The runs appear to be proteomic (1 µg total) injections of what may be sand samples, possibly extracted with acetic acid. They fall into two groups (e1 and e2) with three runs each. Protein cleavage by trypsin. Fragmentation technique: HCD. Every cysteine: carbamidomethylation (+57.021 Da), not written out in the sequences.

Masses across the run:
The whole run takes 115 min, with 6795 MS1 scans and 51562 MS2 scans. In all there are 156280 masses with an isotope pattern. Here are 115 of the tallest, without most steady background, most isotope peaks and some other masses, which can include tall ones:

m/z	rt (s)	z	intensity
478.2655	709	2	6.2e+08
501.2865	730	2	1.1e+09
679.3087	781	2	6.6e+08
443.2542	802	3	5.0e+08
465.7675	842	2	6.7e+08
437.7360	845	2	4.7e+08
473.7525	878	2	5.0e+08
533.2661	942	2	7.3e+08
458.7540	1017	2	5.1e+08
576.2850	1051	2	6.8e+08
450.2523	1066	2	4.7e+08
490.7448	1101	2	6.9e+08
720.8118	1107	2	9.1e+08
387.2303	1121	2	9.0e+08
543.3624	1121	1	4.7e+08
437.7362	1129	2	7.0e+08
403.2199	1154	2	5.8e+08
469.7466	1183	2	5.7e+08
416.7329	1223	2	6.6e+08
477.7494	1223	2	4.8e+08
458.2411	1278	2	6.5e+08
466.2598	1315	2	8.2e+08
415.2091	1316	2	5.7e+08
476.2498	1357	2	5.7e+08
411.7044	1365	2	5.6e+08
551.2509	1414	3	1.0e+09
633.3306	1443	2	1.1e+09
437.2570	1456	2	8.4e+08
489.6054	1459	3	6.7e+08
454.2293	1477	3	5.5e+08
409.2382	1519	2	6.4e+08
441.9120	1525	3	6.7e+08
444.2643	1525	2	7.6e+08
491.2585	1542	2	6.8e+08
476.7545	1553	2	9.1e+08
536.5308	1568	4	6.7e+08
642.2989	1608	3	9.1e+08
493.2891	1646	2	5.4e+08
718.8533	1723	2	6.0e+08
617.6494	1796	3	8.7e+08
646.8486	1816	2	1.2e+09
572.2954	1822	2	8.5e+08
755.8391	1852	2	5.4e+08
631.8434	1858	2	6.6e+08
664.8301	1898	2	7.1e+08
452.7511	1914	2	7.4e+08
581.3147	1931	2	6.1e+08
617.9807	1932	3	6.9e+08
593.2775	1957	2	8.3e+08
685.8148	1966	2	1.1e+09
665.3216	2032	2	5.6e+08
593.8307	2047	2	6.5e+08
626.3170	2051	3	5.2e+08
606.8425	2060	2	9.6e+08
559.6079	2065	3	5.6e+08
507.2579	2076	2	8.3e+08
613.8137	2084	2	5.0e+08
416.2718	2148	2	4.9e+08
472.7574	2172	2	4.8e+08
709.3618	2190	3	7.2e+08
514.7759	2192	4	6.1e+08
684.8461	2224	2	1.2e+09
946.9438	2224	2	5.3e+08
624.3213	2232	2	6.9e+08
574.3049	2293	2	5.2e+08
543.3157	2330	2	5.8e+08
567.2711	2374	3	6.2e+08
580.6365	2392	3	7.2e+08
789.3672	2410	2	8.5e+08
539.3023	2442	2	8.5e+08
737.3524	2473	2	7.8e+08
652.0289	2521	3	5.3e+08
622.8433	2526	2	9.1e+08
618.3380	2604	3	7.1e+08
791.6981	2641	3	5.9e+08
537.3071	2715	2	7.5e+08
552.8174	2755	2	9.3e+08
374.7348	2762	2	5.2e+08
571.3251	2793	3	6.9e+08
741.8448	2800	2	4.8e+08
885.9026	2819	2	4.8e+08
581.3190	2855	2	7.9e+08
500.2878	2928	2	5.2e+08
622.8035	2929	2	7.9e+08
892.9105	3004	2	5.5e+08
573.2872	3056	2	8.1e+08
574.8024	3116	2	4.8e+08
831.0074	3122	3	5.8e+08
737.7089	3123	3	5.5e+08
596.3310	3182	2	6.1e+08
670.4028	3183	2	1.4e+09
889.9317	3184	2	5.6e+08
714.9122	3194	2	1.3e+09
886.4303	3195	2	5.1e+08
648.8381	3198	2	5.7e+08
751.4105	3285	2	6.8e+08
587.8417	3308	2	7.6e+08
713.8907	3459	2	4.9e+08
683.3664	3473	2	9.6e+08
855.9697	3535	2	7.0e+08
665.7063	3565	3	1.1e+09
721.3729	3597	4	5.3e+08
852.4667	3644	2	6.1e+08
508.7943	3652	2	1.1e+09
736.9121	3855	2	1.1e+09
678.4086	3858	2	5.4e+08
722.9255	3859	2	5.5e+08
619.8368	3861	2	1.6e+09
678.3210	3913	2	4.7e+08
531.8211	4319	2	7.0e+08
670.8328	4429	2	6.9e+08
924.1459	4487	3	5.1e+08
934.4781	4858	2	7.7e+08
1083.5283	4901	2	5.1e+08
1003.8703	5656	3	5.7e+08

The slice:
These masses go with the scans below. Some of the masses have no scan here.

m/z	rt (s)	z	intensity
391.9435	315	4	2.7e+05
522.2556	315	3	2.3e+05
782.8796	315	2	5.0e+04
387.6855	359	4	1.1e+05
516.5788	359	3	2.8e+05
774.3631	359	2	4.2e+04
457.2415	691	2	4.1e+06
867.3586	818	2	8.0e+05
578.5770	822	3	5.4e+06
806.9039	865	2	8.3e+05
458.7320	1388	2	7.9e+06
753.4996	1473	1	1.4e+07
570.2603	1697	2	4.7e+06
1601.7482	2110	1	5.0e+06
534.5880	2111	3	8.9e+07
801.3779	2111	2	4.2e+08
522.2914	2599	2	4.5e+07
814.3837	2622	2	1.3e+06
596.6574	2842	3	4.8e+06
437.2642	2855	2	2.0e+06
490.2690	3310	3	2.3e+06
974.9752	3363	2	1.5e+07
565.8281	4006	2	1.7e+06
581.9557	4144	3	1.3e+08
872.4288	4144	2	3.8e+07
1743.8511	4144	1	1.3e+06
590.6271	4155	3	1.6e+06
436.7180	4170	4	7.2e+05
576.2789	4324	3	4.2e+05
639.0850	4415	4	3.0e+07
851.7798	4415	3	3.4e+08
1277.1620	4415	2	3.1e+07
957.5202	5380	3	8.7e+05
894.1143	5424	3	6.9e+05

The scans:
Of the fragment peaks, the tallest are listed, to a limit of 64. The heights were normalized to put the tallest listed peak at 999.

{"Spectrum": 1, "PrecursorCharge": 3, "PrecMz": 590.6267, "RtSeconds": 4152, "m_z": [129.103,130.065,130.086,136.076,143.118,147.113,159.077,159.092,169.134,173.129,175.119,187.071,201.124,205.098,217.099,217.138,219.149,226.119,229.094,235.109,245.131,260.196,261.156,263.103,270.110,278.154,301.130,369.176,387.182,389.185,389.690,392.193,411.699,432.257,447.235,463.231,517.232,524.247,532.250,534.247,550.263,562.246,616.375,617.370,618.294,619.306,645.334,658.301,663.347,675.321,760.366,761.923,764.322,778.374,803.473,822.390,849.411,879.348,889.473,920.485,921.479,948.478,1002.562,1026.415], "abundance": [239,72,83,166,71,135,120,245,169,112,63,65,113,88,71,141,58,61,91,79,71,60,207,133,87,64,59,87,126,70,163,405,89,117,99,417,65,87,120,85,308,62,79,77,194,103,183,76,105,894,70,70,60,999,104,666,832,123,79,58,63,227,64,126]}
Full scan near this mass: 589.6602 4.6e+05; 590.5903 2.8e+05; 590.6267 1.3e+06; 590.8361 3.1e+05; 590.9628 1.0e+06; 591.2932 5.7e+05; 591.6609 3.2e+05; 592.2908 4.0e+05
Top candidate: [Delta:H(2)C(2)]-DLHASLDAVFGGNWNK
How sure: 80%
What each peak is: 147.113 -> y1 +K, 261.156 -> y2 +N, 447.235 -> y3 +W, 675.321 -> y6 +GGN, 822.390 -> y7 +F, 411.699 -> y7 2+, 392.193 -> b3 +[Delta:H(2)C(2)]-DLH, 463.231 -> b4 +A, 550.263 -> b5 +S, 663.347 -> b6 +L, 778.374 -> b7 +D, 389.690 -> b7 2+, 849.411 -> b8 +A, 948.478 -> b9 +V, 129.103 -> y1-H2O, 130.086 -> y1-NH3, 658.301 -> y6-NH3, 532.250 -> b5-H2O, 645.334 -> b6-H2O, 760.366 -> b7-H2O, 920.485 -> a9, 159.077 -> int. AS, 173.129 -> int. SL-CO, 187.071 -> int. DA, 201.124 -> int. SL, 205.098 -> int. FG, 229.094 -> int. GGN, 301.130 -> int. NW, 159.092 -> imm W

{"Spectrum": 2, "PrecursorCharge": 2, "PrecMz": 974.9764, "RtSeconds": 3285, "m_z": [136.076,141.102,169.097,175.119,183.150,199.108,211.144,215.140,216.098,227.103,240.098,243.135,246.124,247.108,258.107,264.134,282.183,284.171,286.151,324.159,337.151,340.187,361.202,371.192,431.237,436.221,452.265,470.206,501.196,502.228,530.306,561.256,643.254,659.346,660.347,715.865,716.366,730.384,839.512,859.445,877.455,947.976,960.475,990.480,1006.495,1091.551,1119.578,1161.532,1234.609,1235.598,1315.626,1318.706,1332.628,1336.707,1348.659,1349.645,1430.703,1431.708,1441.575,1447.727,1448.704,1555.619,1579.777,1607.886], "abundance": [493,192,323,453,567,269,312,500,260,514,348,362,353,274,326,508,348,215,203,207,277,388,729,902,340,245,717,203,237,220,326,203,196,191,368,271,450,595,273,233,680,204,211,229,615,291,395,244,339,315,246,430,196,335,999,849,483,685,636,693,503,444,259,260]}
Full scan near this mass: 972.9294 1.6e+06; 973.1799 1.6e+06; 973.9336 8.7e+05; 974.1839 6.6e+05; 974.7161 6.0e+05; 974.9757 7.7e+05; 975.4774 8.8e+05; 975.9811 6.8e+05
Top candidate: IEQMVNDLEFAEVQQR
How sure: 99%
What each peak is: 175.119 -> y1 +R, 431.237 -> y3 +QQ, 530.306 -> y4 +V, 659.346 -> y5 +E, 730.384 -> y6 +A, 877.455 -> y7 +F, 1006.495 -> y8 +E, 1119.578 -> y9 +L, 1234.609 -> y10 +D, 1348.659 -> y11 +N, 1447.727 -> y12 +V, 243.135 -> b2 +IE, 371.192 -> b3 +Q, 502.228 -> b4 +M, 286.151 -> y2-NH3, 859.445 -> y7-H2O, 1430.703 -> y12-NH3, 215.140 -> a2, 1431.708 -> y12-NH3 13C

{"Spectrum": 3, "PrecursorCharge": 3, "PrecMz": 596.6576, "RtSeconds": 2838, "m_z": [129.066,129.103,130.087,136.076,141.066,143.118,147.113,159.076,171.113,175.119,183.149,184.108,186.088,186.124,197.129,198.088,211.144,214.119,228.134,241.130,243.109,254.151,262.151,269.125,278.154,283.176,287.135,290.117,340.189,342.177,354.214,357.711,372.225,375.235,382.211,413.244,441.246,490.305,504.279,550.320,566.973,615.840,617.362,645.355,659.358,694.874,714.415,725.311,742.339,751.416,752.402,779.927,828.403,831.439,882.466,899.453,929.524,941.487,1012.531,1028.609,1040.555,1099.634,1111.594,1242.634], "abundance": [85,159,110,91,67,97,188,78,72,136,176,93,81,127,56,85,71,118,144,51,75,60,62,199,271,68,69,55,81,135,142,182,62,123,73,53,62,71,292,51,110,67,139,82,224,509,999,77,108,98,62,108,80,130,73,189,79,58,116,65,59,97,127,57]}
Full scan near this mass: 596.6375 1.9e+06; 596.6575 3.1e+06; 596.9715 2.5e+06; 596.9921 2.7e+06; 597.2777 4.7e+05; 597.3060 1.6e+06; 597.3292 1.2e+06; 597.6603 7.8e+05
Top candidate: AGTGIASMAVARPDLVMK
How sure: 99%
What each peak is: 147.113 -> y1 +K, 278.154 -> y2 +M, 490.305 -> y4 +LV, 929.524 -> y8, 1099.634 -> y10 +AV, 550.320 -> y10 2+, 615.840 -> y11 2+ +M, 659.358 -> y12 2+ +S, 694.874 -> y13 2+ +A, 751.416 -> y14 2+ +I, 779.927 -> y15 2+ +G, 129.066 -> b2 +AG, 287.135 -> b4 +TG, 129.103 -> y1-H2O, 130.087 -> y1-NH3, 269.125 -> b4-H2O, 382.211 -> b5-H2O, 290.117 -> int. ASM
Probable co-eluting peptide: VQNVGDEFGQPIEISR (3+, m/z 596.64): 175.119 -> y1, 228.134 -> b2, 262.151 -> y2, 342.177 -> b3, 375.235 -> y3, 441.246 -> b4, 504.279 -> y4, 617.362 -> y5, 714.415 -> y6, 742.339 -> b7

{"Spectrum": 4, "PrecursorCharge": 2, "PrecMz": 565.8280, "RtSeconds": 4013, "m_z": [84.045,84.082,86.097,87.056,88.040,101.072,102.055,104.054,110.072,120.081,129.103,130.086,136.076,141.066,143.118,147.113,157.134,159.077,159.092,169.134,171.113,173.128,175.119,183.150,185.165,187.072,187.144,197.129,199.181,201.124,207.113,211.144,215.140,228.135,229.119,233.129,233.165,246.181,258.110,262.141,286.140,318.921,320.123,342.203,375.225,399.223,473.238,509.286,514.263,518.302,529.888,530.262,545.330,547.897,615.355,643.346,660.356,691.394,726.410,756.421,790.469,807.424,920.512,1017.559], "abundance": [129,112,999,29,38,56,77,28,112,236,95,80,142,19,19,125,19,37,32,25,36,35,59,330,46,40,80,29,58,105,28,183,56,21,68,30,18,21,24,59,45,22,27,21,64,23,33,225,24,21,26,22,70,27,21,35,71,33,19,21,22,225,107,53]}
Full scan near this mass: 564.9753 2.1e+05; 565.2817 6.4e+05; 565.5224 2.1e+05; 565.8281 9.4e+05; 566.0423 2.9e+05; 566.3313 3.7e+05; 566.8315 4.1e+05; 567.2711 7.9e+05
Top candidate: IPLFDGILDK
How sure: 99%
What each peak is: 147.113 -> y1 +K, 262.141 -> y2 +D, 375.225 -> y3 +L, 545.330 -> y5 +GI, 660.356 -> y6 +D, 807.424 -> y7 +F, 920.512 -> y8 +L, 1017.559 -> y9 +P, 509.286 -> y9 2+, 211.144 -> b2 +IP, 643.346 -> b6, 756.421 -> b7 +I, 129.103 -> y1-H2O, 130.086 -> y1-NH3, 183.150 -> a2, 615.355 -> a6, 143.118 -> int. GI-CO, 171.113 -> int. GI, 201.124 -> int. LD-CO, 229.119 -> int. LD, 286.140 -> int. DGI, 320.123 -> int. FDG, 342.203 -> int. ILD, 399.223 -> int. DGIL, 473.238 -> int. PLFD, 530.262 -> int. PLFDG, 84.082 -> imm K-NH3, 86.097 -> imm L/I, 88.040 -> imm D, 120.081 -> imm F

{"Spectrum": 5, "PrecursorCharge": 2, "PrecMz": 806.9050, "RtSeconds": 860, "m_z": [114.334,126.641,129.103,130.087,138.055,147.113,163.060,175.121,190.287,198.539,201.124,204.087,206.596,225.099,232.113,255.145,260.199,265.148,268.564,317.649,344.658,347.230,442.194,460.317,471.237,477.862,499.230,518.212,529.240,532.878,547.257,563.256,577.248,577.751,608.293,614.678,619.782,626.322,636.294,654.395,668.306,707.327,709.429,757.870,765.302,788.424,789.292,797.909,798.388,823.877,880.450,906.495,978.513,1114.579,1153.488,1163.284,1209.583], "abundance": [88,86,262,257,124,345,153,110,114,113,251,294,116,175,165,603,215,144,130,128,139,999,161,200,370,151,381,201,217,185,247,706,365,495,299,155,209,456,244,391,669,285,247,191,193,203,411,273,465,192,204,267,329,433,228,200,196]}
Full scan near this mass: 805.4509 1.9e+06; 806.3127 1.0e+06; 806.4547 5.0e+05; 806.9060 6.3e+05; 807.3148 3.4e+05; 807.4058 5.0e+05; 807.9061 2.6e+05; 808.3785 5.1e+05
Top candidate: VFDHHAHDGHISLK
How sure: 99%
What each peak is: 147.113 -> y1 +K, 260.199 -> y2 +L, 347.230 -> y3 +S, 460.317 -> y4 +I, 654.395 -> y6 +GH, 906.495 -> y8 +HD, 1114.579 -> y10 +HA, 626.322 -> y11 2+ +H, 499.230 -> b4, 636.294 -> b5 +H, 707.327 -> b6 +A, 1153.488 -> b10, 577.248 -> b10 2+, 129.103 -> y1-H2O, 130.087 -> y1-NH3, 668.306 -> b12-H2O 2+, 471.237 -> a4, 608.293 -> a5, 797.909 -> p-H2O 2+, 798.388 -> p-NH3 2+, 201.124 -> int. IS, 577.751 -> b10 2+ 13C

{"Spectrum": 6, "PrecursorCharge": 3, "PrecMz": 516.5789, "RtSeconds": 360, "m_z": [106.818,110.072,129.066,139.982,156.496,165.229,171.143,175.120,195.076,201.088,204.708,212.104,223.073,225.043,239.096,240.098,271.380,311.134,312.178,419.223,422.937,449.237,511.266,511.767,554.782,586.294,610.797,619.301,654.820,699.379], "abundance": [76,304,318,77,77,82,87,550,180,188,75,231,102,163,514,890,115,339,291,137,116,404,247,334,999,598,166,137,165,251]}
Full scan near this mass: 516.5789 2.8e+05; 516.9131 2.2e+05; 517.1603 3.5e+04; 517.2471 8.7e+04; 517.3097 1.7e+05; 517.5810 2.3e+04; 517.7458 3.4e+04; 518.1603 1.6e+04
Top candidate: [Gln->pyro-Glu]-QQAESGQHIHHHR
How sure: 99%
What each peak is: 175.120 -> y1 +R, 312.178 -> y2 +H, 449.237 -> y3 +H, 586.294 -> y4 +H, 699.379 -> y5 +I, 511.266 -> y8 2+ +GQH, 554.782 -> y9 2+ +S, 619.301 -> y10 2+ +E, 654.820 -> y11 2+ +A, 240.098 -> b2 +[Gln->pyro-Glu]-QQ, 311.134 -> b3 +A, 223.073 -> b2-NH3, 212.104 -> a2, 201.088 -> int. AE, 110.072 -> imm H

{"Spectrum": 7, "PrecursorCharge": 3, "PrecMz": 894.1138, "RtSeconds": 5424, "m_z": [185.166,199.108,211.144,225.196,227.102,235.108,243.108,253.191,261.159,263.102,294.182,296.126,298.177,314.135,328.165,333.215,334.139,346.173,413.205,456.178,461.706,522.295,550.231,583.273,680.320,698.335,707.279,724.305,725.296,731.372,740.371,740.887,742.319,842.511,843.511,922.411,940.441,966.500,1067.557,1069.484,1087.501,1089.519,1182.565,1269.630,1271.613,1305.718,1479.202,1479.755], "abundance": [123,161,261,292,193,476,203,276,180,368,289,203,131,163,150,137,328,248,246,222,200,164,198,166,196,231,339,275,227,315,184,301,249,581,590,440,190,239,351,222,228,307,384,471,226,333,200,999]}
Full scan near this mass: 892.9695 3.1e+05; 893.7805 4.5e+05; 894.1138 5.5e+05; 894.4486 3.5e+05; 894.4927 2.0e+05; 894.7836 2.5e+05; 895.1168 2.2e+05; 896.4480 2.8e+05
Top candidate: QNPESWPTFLPLSDTTTLEEVFK isolated at M+1
How sure: 90%
What each peak is: 294.182 -> y2 +FK, 522.295 -> y4 +EV, 966.500 -> y8, 1067.557 -> y9 +T, 1269.630 -> y11 +SD, 1479.755 -> y13 +PL, 740.371 -> y13 2+, 243.108 -> b2 +QN, 742.319 -> b6, 1087.501 -> b9 +PTF, 731.372 -> y13-H2O 2+, 724.305 -> b6-H2O, 725.296 -> b6-NH3, 922.411 -> b8-H2O, 1069.484 -> b9-H2O, 1182.565 -> b10-H2O, 296.126 -> int. PES-H2O, 298.177 -> int. PLS, 314.135 -> int. PES, 413.205 -> int. PLSD

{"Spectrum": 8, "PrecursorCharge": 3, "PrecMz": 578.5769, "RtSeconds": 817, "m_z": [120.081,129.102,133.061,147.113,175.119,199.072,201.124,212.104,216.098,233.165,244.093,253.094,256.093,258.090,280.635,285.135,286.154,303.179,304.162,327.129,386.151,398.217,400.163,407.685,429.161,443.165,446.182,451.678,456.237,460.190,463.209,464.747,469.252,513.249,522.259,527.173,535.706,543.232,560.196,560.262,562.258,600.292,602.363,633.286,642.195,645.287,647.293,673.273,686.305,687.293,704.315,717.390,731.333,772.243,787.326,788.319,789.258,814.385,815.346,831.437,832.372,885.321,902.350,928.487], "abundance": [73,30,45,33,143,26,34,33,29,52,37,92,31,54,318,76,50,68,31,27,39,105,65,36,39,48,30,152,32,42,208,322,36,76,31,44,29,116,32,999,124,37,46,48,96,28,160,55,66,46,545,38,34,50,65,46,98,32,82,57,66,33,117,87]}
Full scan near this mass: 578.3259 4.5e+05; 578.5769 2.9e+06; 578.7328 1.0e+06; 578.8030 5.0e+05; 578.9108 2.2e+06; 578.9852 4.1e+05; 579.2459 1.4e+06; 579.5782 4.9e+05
Top candidate: IFHDCNDQGSPCQR
How sure: 99%
What each peak is: 175.119 -> y1 +R, 303.179 -> y2 +Q, 463.209 -> y3 +C, 560.262 -> y4 +P, 280.635 -> y4 2+, 647.293 -> y5 +S, 704.315 -> y6 +G, 832.372 -> y7 +Q, 398.217 -> b3 +IFH, 513.249 -> b4 +D, 673.273 -> b5 +C, 787.326 -> b6 +N, 902.350 -> b7 +D, 451.678 -> b7 2+, 286.154 -> y2-NH3, 446.182 -> y3-NH3, 543.232 -> y4-NH3, 686.305 -> y6-H2O, 687.293 -> y6-NH3, 815.346 -> y7-NH3, 407.685 -> y7-H2O 2+, 885.321 -> b7-NH3, 443.165 -> b7-NH3 2+, 535.706 -> b9-NH3 2+, 233.165 -> a2, 645.287 -> a5, 216.098 -> int. DQ-CO, 244.093 -> int. DQ, 253.094 -> int. HD, 258.090 -> int. PC, 285.135 -> int. FH, 386.151 -> int. PCQ, 400.163 -> int. FHD, 560.196 -> int. FHDC, 120.081 -> imm F

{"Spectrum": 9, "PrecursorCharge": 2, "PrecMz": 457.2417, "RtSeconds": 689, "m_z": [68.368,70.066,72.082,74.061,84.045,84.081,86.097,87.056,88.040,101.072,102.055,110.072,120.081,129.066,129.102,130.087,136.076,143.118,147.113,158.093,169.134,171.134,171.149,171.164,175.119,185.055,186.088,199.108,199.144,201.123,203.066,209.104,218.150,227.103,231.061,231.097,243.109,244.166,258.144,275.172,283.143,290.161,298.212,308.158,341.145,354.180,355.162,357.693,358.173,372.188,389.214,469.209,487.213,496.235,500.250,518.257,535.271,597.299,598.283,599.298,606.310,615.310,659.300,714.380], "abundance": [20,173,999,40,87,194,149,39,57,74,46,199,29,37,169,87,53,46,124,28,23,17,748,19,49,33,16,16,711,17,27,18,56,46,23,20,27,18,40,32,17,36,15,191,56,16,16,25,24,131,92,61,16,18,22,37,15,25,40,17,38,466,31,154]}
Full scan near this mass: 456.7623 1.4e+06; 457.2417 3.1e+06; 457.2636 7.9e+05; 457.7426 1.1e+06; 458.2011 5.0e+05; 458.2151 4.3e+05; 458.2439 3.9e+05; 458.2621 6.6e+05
Top candidate: unidentified
A peptide near this m/z would explain some peaks: VVVPENQK (2+, m/z 456.76): 147.113 -> y1, 199.144 -> b2, 275.172 -> y2, 298.212 -> b3, 389.214 -> y3, 518.257 -> y4, 615.310 -> y5, 714.380 -> y6

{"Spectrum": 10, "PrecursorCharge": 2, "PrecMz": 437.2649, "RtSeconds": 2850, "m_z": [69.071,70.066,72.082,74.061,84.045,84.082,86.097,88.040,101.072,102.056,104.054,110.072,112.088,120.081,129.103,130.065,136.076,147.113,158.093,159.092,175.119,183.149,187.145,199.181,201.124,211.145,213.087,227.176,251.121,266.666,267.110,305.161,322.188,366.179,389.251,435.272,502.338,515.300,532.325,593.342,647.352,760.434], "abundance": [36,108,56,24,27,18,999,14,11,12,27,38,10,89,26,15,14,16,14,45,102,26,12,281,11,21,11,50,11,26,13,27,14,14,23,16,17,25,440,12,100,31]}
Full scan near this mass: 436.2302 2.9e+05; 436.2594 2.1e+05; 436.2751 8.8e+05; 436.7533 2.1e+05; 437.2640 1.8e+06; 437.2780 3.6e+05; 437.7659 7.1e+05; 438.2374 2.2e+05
Top candidate: IIDPLFR
How sure: 99%
What each peak is: 175.119 -> y1 +R, 322.188 -> y2 +F, 435.272 -> y3 +L, 532.325 -> y4 +P, 266.666 -> y4 2+, 647.352 -> y5 +D, 760.434 -> y6 +I, 227.176 -> b2 +II, 158.093 -> y1-NH3, 305.161 -> y2-NH3, 515.300 -> y4-NH3, 199.181 -> a2, 183.149 -> int. PL-CO, 211.145 -> int. PL, 213.087 -> int. DP, 70.066 -> imm P, 86.097 -> imm L/I, 88.040 -> imm D, 112.088 -> imm R-NH3, 120.081 -> imm F

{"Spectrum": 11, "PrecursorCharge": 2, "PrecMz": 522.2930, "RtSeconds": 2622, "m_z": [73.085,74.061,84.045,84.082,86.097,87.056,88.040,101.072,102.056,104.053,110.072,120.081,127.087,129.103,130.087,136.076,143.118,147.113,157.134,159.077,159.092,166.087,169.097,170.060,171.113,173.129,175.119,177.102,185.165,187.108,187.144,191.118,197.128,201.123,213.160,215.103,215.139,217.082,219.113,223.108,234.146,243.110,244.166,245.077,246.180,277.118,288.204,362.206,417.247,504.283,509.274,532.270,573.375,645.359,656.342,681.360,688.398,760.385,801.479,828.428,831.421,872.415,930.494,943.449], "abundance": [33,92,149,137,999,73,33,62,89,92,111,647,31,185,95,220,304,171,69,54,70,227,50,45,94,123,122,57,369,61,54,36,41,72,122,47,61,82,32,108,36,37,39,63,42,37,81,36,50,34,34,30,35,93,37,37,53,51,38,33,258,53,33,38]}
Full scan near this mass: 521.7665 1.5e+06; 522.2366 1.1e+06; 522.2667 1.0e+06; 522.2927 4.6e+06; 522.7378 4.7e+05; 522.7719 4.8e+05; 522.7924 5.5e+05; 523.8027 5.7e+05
Top candidate: LVADLDELR
How sure: 99%
What each peak is: 175.119 -> y1 +R, 288.204 -> y2 +L, 417.247 -> y3 +E, 532.270 -> y4 +D, 645.359 -> y5 +L, 760.385 -> y6 +D, 831.421 -> y7 +A, 930.494 -> y8 +V, 213.160 -> b2 +LV, 185.165 -> a2, 84.045 -> imm E-H2O, 86.097 -> imm L/I, 88.040 -> imm D, 102.056 -> imm E

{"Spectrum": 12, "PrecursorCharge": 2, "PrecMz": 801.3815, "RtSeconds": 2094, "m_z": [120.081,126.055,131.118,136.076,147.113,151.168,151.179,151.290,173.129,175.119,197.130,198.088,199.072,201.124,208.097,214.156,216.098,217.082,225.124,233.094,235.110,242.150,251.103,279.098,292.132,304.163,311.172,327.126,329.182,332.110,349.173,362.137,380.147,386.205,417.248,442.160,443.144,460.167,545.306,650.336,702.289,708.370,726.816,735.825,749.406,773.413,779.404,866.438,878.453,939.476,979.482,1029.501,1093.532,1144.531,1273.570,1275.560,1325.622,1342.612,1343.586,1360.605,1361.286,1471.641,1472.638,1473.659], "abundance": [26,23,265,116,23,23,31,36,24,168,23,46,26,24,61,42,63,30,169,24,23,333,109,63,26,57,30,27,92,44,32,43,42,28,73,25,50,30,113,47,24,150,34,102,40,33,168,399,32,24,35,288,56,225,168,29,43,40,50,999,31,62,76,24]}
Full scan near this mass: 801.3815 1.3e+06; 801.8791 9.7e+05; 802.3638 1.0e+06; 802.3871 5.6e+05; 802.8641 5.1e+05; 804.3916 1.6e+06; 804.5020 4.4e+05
Top candidate: IQSEDYSAYQIER
How sure: 99%
What each peak is: 175.119 -> y1 +R, 304.163 -> y2 +E, 417.248 -> y3 +I, 545.306 -> y4 +Q, 708.370 -> y5 +Y, 779.404 -> y6 +A, 866.438 -> y7 +S, 1029.501 -> y8 +Y, 1144.531 -> y9 +D, 1273.570 -> y10 +E, 1360.605 -> y11 +S, 242.150 -> b2 +IQ, 329.182 -> b3 +S, 1343.586 -> y11-NH3, 1471.641 -> y12-NH3, 735.825 -> y12-H2O 2+, 225.124 -> b2-NH3, 311.172 -> b3-H2O, 214.156 -> a2, 198.088 -> int. QS-H2O, 199.072 -> int. SE-H2O, 216.098 -> int. QS, 217.082 -> int. SE, 233.094 -> int. YS-H2O, 235.110 -> int. AY, 251.103 -> int. YS, 279.098 -> int. DY, 292.132 -> int. YQ, 332.110 -> int. SED, 460.167 -> int. QSED, 136.076 -> imm Y, 1472.638 -> y12-NH3 13C

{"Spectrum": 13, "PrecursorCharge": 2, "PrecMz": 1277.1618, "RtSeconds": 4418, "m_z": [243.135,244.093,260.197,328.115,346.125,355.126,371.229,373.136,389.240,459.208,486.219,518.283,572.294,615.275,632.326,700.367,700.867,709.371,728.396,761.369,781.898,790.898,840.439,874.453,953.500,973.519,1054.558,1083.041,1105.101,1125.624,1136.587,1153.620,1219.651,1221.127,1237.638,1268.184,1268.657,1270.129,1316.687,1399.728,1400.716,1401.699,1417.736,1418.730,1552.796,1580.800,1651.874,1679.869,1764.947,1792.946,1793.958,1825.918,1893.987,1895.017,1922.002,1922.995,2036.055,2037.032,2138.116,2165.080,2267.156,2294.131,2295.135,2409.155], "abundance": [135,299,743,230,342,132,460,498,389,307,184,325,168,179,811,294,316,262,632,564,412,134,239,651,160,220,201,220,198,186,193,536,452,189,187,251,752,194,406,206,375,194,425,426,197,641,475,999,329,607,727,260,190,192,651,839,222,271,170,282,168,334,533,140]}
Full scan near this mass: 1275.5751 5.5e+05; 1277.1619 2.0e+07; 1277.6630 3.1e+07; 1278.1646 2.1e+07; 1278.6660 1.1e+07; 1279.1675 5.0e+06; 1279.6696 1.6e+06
Top candidate: DTELIRPQTVYTYVLENEELK
How sure: 99%
What each peak is: 260.197 -> y2 +LK, 389.240 -> y3 +E, 518.283 -> y4 +E, 632.326 -> y5 +N, 761.369 -> y6 +E, 874.453 -> y7 +L, 973.519 -> y8 +V, 1136.587 -> y9 +Y, 1237.638 -> y10 +T, 1825.918 -> y15, 1219.651 -> y20 2+, 346.125 -> b3 +DTE, 459.208 -> b4 +L, 572.294 -> b5 +I, 728.396 -> b6 +R, 953.500 -> b8 +PQ, 1054.558 -> b9 +T, 1153.620 -> b10 +V, 1316.687 -> b11 +Y, 1417.736 -> b12 +T, 709.371 -> b12 2+, 1580.800 -> b13 +Y, 790.898 -> b13 2+, 1679.869 -> b14 +V, 840.439 -> b14 2+, 1792.946 -> b15 +L, 1922.002 -> b16 +E, 2036.055 -> b17 +N, 2165.080 -> b18 +E, 1083.041 -> b18 2+, 2294.131 -> b19 +E, 371.229 -> y3-H2O, 328.115 -> b3-H2O, 1399.728 -> b12-H2O, 700.367 -> b12-H2O 2+, 781.898 -> b13-H2O 2+, 1125.624 -> a10, 1552.796 -> a13, 1651.874 -> a14, 1764.947 -> a15, 1268.657 -> p-NH3 2+, 243.135 -> int. EL, 244.093 -> int. EN, 355.126 -> int. ENE-H2O, 373.136 -> int. ENE, 486.219 -> int. LENE, 700.867 -> b12-H2O 2+ 13C, 1418.730 -> b12 13C, 1793.958 -> b15 13C, 1922.995 -> b16 13C, 2295.135 -> b19 13C

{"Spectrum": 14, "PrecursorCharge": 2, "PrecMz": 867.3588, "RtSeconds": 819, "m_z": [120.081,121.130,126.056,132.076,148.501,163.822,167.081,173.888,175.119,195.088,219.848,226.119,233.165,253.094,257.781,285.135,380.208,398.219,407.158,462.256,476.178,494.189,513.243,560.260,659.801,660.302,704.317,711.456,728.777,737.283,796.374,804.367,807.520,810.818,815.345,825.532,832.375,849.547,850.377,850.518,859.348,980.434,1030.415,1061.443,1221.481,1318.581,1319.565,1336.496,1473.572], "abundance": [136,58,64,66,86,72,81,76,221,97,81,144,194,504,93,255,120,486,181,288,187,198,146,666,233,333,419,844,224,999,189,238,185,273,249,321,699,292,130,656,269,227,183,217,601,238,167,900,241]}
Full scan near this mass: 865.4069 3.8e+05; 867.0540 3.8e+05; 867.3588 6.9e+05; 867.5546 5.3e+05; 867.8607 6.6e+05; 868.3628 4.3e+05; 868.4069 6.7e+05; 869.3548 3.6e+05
Same neutral mass as scan 8, at another charge and at about the same time. Recurring here: that scan's b3, b4, y1, y4, y6 and y7.
Top candidate: IFHDCNDQGSPCQR
How sure: 99%
What each peak is: 175.119 -> y1 +R, 560.260 -> y4 +PCQ, 704.317 -> y6 +GS, 832.375 -> y7 +Q, 1061.443 -> y9 +ND, 1221.481 -> y10 +C, 1336.496 -> y11 +D, 1473.572 -> y12 +H, 737.283 -> y12 2+, 810.818 -> y13 2+ +F, 398.219 -> b3 +IFH, 513.243 -> b4 +D, 1030.415 -> b8, 815.345 -> y7-NH3, 728.777 -> y12-NH3 2+, 380.208 -> b3-H2O, 233.165 -> a2, 253.094 -> int. HD, 285.135 -> int. FH, 120.081 -> imm F

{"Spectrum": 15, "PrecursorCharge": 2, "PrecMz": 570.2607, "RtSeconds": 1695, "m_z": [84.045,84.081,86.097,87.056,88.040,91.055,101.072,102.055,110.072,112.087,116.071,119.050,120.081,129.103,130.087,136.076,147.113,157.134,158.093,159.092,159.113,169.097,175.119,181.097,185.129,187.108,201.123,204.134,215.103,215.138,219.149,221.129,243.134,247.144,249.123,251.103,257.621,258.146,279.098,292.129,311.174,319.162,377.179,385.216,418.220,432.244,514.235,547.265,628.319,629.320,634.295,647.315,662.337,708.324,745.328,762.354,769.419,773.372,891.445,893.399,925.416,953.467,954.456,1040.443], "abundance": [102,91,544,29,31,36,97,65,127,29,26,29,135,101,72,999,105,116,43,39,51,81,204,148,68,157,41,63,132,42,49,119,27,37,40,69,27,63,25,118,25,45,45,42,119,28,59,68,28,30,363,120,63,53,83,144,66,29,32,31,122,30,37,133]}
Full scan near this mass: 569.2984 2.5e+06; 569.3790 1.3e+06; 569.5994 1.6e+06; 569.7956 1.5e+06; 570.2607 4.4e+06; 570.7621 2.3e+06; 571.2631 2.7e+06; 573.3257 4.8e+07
Top candidate: VDYQSEGWR
How sure: 99%
What each peak is: 175.119 -> y1 +R, 418.220 -> y3 +GW, 547.265 -> y4 +E, 634.295 -> y5 +S, 762.354 -> y6 +Q, 925.416 -> y7 +Y, 1040.443 -> y8 +D, 215.103 -> b2 +VD, 158.093 -> y1-NH3, 745.328 -> y6-NH3, 187.108 -> a2, 251.103 -> int. DY-CO, 279.098 -> int. DY, 292.129 -> int. YQ, 84.045 -> imm E-H2O, 88.040 -> imm D, 101.072 -> imm Q, 102.055 -> imm E, 112.087 -> imm R-NH3, 136.076 -> imm Y, 159.092 -> imm W

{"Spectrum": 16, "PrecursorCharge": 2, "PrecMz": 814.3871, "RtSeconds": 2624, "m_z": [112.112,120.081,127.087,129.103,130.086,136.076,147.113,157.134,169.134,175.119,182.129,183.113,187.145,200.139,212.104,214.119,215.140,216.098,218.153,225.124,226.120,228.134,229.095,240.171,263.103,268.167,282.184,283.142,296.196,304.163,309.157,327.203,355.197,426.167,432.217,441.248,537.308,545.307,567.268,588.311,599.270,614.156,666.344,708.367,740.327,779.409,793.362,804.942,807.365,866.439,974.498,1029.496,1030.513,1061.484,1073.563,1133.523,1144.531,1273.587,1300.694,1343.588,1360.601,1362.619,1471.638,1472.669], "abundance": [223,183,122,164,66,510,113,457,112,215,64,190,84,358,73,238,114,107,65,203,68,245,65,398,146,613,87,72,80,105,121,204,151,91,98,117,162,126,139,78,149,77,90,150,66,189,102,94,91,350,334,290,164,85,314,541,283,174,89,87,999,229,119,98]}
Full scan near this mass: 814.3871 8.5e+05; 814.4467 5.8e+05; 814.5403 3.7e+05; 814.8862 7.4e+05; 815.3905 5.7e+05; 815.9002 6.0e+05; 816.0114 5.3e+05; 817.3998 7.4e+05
Compared with scan 12, the neutral mass is about 26.01 Da heavier. Shared peaks include that scan's y4, y5, y6, y7, y8, y9, y10 and y11. Shifted by that mass: scan 12's b2 to 268.167, b3 to 355.197.
Top candidate: [Delta:H(2)C(2)]-IQSEDYSAYQIER
How sure: 90%
What each peak is: 175.119 -> y1 +R, 304.163 -> y2 +E, 545.307 -> y4 +QI, 708.367 -> y5 +Y, 779.409 -> y6 +A, 866.439 -> y7 +S, 1029.496 -> y8 +Y, 1144.531 -> y9 +D, 1273.587 -> y10 +E, 1360.601 -> y11 +S, 268.167 -> b2 +[Delta:H(2)C(2)]-IQ, 355.197 -> b3 +S, 599.270 -> b5 +ED, 1343.588 -> y11-NH3, 1471.638 -> y12-NH3, 112.112 -> a1, 240.171 -> a2, 327.203 -> a3, 216.098 -> int. QS, 136.076 -> imm Y

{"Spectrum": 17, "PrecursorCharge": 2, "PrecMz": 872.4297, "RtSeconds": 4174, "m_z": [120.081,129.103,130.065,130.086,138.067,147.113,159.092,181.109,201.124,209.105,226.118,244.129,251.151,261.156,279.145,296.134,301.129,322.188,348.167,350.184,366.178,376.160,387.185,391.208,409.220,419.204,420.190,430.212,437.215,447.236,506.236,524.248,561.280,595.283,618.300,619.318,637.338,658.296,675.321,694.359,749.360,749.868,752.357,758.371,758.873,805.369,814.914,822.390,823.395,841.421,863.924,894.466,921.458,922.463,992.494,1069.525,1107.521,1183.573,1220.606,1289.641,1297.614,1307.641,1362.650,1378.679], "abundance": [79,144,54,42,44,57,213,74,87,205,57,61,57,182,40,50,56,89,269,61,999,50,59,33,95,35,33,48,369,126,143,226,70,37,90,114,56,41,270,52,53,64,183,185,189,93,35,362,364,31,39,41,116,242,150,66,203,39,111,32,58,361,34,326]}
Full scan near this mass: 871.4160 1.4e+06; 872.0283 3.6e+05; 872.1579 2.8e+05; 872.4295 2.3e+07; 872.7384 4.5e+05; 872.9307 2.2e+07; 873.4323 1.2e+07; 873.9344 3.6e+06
Top candidate: DLHASLDAVFGGNWNK
How sure: 99%
What each peak is: 147.113 -> y1 +K, 261.156 -> y2 +N, 447.236 -> y3 +W, 561.280 -> y4 +N, 618.300 -> y5 +G, 675.321 -> y6 +G, 822.390 -> y7 +F, 921.458 -> y8 +V, 992.494 -> y9 +A, 1107.521 -> y10 +D, 1220.606 -> y11 +L, 1307.641 -> y12 +S, 1378.679 -> y13 +A, 758.371 -> y14 2+ +H, 814.914 -> y15 2+ +L, 366.178 -> b3 +DLH, 437.215 -> b4 +A, 524.248 -> b5 +S, 752.357 -> b7 +LD, 823.395 -> b8 +A, 922.463 -> b9 +V, 1069.525 -> b10 +F, 1183.573 -> b12 +GG, 1297.614 -> b13 +N, 129.103 -> y1-H2O, 130.086 -> y1-NH3, 244.129 -> y2-NH3, 430.212 -> y3-NH3, 658.296 -> y6-NH3, 749.360 -> y14-H2O 2+, 348.167 -> b3-H2O, 419.204 -> b4-H2O, 506.236 -> b5-H2O, 619.318 -> b6-H2O, 201.124 -> a2, 409.220 -> a4, 894.466 -> a9, 181.109 -> int. HA-CO, 209.105 -> int. HA, 251.151 -> int. LH, 296.134 -> int. HAS, 301.129 -> int. NW, 322.188 -> int. LHA, 376.160 -> int. FGGN, 387.185 -> int. ASLD, 120.081 -> imm F, 159.092 -> imm W, 749.868 -> y14-H2O 2+ 13C, 758.873 -> y14 2+ 13C

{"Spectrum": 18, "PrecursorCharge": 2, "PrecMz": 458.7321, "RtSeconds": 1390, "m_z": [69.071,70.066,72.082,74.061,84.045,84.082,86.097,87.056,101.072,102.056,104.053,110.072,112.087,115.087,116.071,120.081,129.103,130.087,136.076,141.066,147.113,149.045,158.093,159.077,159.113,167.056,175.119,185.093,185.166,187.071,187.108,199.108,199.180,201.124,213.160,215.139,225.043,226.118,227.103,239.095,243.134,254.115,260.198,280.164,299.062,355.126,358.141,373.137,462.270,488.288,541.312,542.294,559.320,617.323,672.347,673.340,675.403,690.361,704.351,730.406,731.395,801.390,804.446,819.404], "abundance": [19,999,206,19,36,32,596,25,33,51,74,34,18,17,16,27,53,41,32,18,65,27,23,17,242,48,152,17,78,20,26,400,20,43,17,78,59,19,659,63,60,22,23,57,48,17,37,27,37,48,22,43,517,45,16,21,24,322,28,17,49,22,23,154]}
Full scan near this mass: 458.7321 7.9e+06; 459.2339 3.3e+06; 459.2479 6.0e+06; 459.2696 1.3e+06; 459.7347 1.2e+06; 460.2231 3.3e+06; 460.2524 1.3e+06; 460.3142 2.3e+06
Top candidate: PEMPSSLR
How sure: 99%
What each peak is: 175.119 -> y1 +R, 462.270 -> y4 +SSL, 559.320 -> y5 +P, 280.164 -> y5 2+, 690.361 -> y6 +M, 819.404 -> y7 +E, 227.103 -> b2 +PE, 358.141 -> b3 +M, 158.093 -> y1-NH3, 541.312 -> y5-H2O, 542.294 -> y5-NH3, 672.347 -> y6-H2O, 673.340 -> y6-NH3, 801.390 -> y7-H2O, 199.108 -> a2, 185.093 -> int. PS, 201.124 -> int. SL, 70.066 -> imm P, 84.045 -> imm E-H2O, 86.097 -> imm L/I, 102.056 -> imm E, 104.053 -> imm M, 112.087 -> imm R-NH3

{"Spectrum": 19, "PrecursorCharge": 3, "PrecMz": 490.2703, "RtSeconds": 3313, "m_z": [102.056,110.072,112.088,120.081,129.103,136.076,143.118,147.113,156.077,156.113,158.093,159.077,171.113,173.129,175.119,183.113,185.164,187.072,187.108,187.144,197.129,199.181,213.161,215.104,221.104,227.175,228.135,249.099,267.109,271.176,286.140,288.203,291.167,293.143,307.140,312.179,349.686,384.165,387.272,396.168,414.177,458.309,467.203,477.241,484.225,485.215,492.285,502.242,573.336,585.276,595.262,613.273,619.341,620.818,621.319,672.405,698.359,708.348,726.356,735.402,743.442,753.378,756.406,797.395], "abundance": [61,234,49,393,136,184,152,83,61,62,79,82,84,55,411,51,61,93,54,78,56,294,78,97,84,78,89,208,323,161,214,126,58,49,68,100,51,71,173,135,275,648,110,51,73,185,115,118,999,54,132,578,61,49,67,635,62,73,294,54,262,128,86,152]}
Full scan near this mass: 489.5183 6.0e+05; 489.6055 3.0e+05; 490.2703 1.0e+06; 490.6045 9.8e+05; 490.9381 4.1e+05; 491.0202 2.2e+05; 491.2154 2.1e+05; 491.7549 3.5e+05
Top candidate: EHFAQLAVDAVLR
How sure: 99%
What each peak is: 175.119 -> y1 +R, 288.203 -> y2 +L, 387.272 -> y3 +V, 458.309 -> y4 +A, 573.336 -> y5 +D, 672.405 -> y6 +V, 743.442 -> y7 +A, 267.109 -> b2 +EH, 414.177 -> b3 +F, 485.215 -> b4 +A, 613.273 -> b5 +Q, 307.140 -> b5 2+, 726.356 -> b6 +L, 797.395 -> b7 +A, 158.093 -> y1-NH3, 271.176 -> y2-NH3, 249.099 -> b2-H2O, 396.168 -> b3-H2O, 467.203 -> b4-H2O, 595.262 -> b5-H2O, 708.348 -> b6-H2O, 102.056 -> a1, 585.276 -> a5, 698.359 -> a6, 143.118 -> int. AV-CO, 159.077 -> int. DA-CO, 171.113 -> int. AV, 185.164 -> int. VL-CO, 187.072 -> int. DA, 187.108 -> int. VD-CO, 213.161 -> int. VL, 215.104 -> int. VD, 286.140 -> int. AVD, 110.072 -> imm H, 112.088 -> imm R-NH3, 120.081 -> imm F

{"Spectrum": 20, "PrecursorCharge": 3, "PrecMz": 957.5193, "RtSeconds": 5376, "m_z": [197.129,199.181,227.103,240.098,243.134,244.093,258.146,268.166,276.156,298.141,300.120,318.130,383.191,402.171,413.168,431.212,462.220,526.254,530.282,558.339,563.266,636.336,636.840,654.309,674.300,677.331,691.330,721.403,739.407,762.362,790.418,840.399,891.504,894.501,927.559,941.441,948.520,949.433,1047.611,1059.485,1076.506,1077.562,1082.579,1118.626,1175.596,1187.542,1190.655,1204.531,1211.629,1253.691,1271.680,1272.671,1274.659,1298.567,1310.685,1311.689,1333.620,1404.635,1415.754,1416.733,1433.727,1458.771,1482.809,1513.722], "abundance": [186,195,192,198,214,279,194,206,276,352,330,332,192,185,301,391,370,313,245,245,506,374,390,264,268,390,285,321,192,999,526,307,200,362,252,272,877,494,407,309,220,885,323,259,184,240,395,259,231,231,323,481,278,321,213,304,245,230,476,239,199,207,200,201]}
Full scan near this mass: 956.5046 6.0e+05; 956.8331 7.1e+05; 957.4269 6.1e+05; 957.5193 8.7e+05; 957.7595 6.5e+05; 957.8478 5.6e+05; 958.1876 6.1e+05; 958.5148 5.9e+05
Top candidate: VKPGLLAEGTTGQIANEISSLLMDNGIK isolated at M+1
How sure: 55%
Not ruled out: VKPGLLAEGTTGQ[Deamidated]IANEISSLLMDNGIK - 5%
What each peak is for the first candidate: 677.331 -> y6, 790.418 -> y7 +L, 1077.562 -> y10 +SSL, 1190.655 -> y11 +I, 1433.727 -> y13 +NE, 530.282 -> y10-H2O 2+, 1211.629 -> b24-NH3 2+

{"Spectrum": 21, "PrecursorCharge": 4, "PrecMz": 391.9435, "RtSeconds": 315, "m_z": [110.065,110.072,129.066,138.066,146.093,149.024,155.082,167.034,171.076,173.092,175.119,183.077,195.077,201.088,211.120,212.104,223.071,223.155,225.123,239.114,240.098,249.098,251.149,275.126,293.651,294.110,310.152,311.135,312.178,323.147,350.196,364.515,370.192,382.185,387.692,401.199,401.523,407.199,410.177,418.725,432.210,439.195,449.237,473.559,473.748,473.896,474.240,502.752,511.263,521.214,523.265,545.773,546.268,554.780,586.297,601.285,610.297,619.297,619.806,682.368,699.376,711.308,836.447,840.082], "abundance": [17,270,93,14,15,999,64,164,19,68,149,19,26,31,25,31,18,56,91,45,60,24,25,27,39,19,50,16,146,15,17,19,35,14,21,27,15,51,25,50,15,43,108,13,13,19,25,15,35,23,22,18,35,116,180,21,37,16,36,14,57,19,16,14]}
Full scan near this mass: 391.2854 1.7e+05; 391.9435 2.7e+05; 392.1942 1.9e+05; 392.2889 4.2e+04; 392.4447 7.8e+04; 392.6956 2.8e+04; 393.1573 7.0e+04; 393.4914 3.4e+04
Relative to scan 6, this peptide measures about 17.03 Da heavier. The peaks in common include that scan's y1, y2, y3, y4, y5, y8 2+, y9 2+ and y10 2+.
Top candidate: QQAESGQHIHHHR
How sure: 99%
What each peak is: 175.119 -> y1 +R, 312.178 -> y2 +H, 449.237 -> y3 +H, 225.123 -> y3 2+, 586.297 -> y4 +H, 293.651 -> y4 2+, 699.376 -> y5 +I, 350.196 -> y5 2+, 836.447 -> y6 +H, 418.725 -> y6 2+, 511.263 -> y8 2+ +GQ, 554.780 -> y9 2+ +S, 370.192 -> y9 3+, 619.297 -> y10 2+ +E, 432.210 -> y3-NH3, 474.240 -> y7-NH3 2+, 502.752 -> y8-NH3 2+, 545.773 -> y9-H2O 2+, 546.268 -> y9-NH3 2+, 610.297 -> y10-H2O 2+, 239.114 -> b2-H2O, 240.098 -> b2-NH3, 310.152 -> b3-H2O, 311.135 -> b3-NH3, 439.195 -> b4-H2O, 711.308 -> b7-H2O, 387.692 -> p-NH3 4+, 173.092 -> int. AE-CO, 183.077 -> int. AE-H2O, 201.088 -> int. AE, 223.155 -> int. HI-CO, 251.149 -> int. HI, 275.126 -> int. HH, 323.147 -> int. GQH, 410.177 -> int. SGQH, 110.072 -> imm H

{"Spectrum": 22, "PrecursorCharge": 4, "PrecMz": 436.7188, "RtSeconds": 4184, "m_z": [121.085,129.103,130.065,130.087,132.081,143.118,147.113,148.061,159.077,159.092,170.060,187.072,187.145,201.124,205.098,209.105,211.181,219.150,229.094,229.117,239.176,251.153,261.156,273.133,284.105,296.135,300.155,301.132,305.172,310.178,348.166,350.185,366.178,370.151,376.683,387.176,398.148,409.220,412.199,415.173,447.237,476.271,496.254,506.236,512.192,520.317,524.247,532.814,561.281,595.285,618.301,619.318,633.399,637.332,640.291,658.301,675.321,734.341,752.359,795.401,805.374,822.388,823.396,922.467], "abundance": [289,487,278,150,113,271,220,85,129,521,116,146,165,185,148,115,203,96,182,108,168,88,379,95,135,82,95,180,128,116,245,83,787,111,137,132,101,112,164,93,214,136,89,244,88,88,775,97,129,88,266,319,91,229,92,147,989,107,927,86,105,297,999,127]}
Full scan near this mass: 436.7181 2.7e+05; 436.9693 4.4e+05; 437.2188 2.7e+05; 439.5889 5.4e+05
Same neutral mass as scan 17, at another charge and at about the same time. Shared peaks include that scan's b9, y1, y2, y3, y4, y5, y6 and y7.
Top candidate: DLHASLDAVFGGNWNK
How sure: 99%
What each peak is: 147.113 -> y1 +K, 261.156 -> y2 +N, 447.237 -> y3 +W, 561.281 -> y4 +N, 618.301 -> y5 +G, 675.321 -> y6 +G, 822.388 -> y7 +F, 229.117 -> b2 +DL, 366.178 -> b3 +H, 524.247 -> b5 +AS, 637.332 -> b6 +L, 752.359 -> b7 +D, 376.683 -> b7 2+, 823.396 -> b8 +A, 412.199 -> b8 2+, 922.467 -> b9 +V, 129.103 -> y1-H2O, 130.087 -> y1-NH3, 658.301 -> y6-NH3, 348.166 -> b3-H2O, 506.236 -> b5-H2O, 619.318 -> b6-H2O, 201.124 -> a2, 496.254 -> a5, 795.401 -> a8, 159.077 -> int. AS, 187.072 -> int. DA, 205.098 -> int. FG, 209.105 -> int. HA, 229.094 -> int. GGN, 251.153 -> int. LH, 273.133 -> int. NW-CO, 296.135 -> int. HAS, 300.155 -> int. LDA, 301.132 -> int. NW, 409.220 -> int. LHAS, 415.173 -> int. NWN, 159.092 -> imm W

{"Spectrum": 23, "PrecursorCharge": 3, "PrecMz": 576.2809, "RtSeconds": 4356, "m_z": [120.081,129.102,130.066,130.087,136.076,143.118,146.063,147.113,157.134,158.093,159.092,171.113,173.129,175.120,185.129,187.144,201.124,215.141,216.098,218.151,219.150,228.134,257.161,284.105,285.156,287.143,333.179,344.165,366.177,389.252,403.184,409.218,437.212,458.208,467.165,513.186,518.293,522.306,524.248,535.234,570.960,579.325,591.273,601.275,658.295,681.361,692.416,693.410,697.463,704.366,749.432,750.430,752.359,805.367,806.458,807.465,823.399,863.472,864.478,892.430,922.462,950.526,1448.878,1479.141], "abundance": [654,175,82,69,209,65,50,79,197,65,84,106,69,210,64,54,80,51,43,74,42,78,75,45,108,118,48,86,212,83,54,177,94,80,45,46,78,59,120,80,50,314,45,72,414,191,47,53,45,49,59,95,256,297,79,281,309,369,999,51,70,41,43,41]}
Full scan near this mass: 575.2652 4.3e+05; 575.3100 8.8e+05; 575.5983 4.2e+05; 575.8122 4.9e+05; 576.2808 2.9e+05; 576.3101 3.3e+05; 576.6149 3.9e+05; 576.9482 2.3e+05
Top candidate: DLHASLDAVFGGN[Ammonia-loss]WNK
How sure: 35%
Not ruled out: DLHASLDAVFGGNWN[Ammonia-loss]K - 35%
What each peak is for the first candidate: 147.113 -> y1 +K, 601.275 -> y5, 658.295 -> y6 +G, 805.367 -> y7 +F, 403.184 -> y7 2+, 366.177 -> b3 +DLH, 437.212 -> b4 +A, 524.248 -> b5 +S, 752.359 -> b7 +LD, 823.399 -> b8 +A, 922.462 -> b9 +V, 129.102 -> y1-H2O, 130.087 -> y1-NH3, 201.124 -> a2, 409.218 -> a4, 120.081 -> imm F, 159.092 -> imm W

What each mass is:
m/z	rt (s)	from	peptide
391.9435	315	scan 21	QQAESGQHIHHHR
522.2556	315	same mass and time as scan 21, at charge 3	QQAESGQHIHHHR
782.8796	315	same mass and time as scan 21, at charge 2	QQAESGQHIHHHR
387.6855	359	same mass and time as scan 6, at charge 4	[Gln->pyro-Glu]-QQAESGQHIHHHR
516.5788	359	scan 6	[Gln->pyro-Glu]-QQAESGQHIHHHR
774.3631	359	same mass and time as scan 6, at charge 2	[Gln->pyro-Glu]-QQAESGQHIHHHR
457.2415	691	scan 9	unlabelled
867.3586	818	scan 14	IFHDCNDQGSPCQR
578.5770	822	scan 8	IFHDCNDQGSPCQR
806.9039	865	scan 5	VFDHHAHDGHISLK
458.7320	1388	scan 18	PEMPSSLR
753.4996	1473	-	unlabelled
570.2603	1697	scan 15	VDYQSEGWR
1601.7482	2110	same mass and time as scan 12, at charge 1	IQSEDYSAYQIER
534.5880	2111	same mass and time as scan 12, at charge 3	IQSEDYSAYQIER
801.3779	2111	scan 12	IQSEDYSAYQIER
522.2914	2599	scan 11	LVADLDELR
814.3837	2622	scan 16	[Delta:H(2)C(2)]-IQSEDYSAYQIER
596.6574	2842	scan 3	AGTGIASMAVARPDLVMK
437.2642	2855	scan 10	IIDPLFR
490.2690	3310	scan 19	EHFAQLAVDAVLR
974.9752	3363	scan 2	IEQMVNDLEFAEVQQR
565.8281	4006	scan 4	IPLFDGILDK
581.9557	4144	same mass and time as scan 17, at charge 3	DLHASLDAVFGGNWNK
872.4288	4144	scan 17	DLHASLDAVFGGNWNK
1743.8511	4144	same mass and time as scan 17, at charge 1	DLHASLDAVFGGNWNK
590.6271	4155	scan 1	[Delta:H(2)C(2)]-DLHASLDAVFGGNWNK (uncertain)
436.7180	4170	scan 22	DLHASLDAVFGGNWNK
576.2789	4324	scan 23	DLHASLDAVFGGN[Ammonia-loss]WNK (only a guess)
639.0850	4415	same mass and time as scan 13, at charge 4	DTELIRPQTVYTYVLENEELK
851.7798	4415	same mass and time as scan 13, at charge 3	DTELIRPQTVYTYVLENEELK
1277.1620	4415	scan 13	DTELIRPQTVYTYVLENEELK
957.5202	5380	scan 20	VKPGLLAEGTTGQIANEISSLLMDNGIK isolated at M+1 (uncertain)
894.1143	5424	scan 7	QNPESWPTFLPLSDTTTLEEVFK isolated at M+1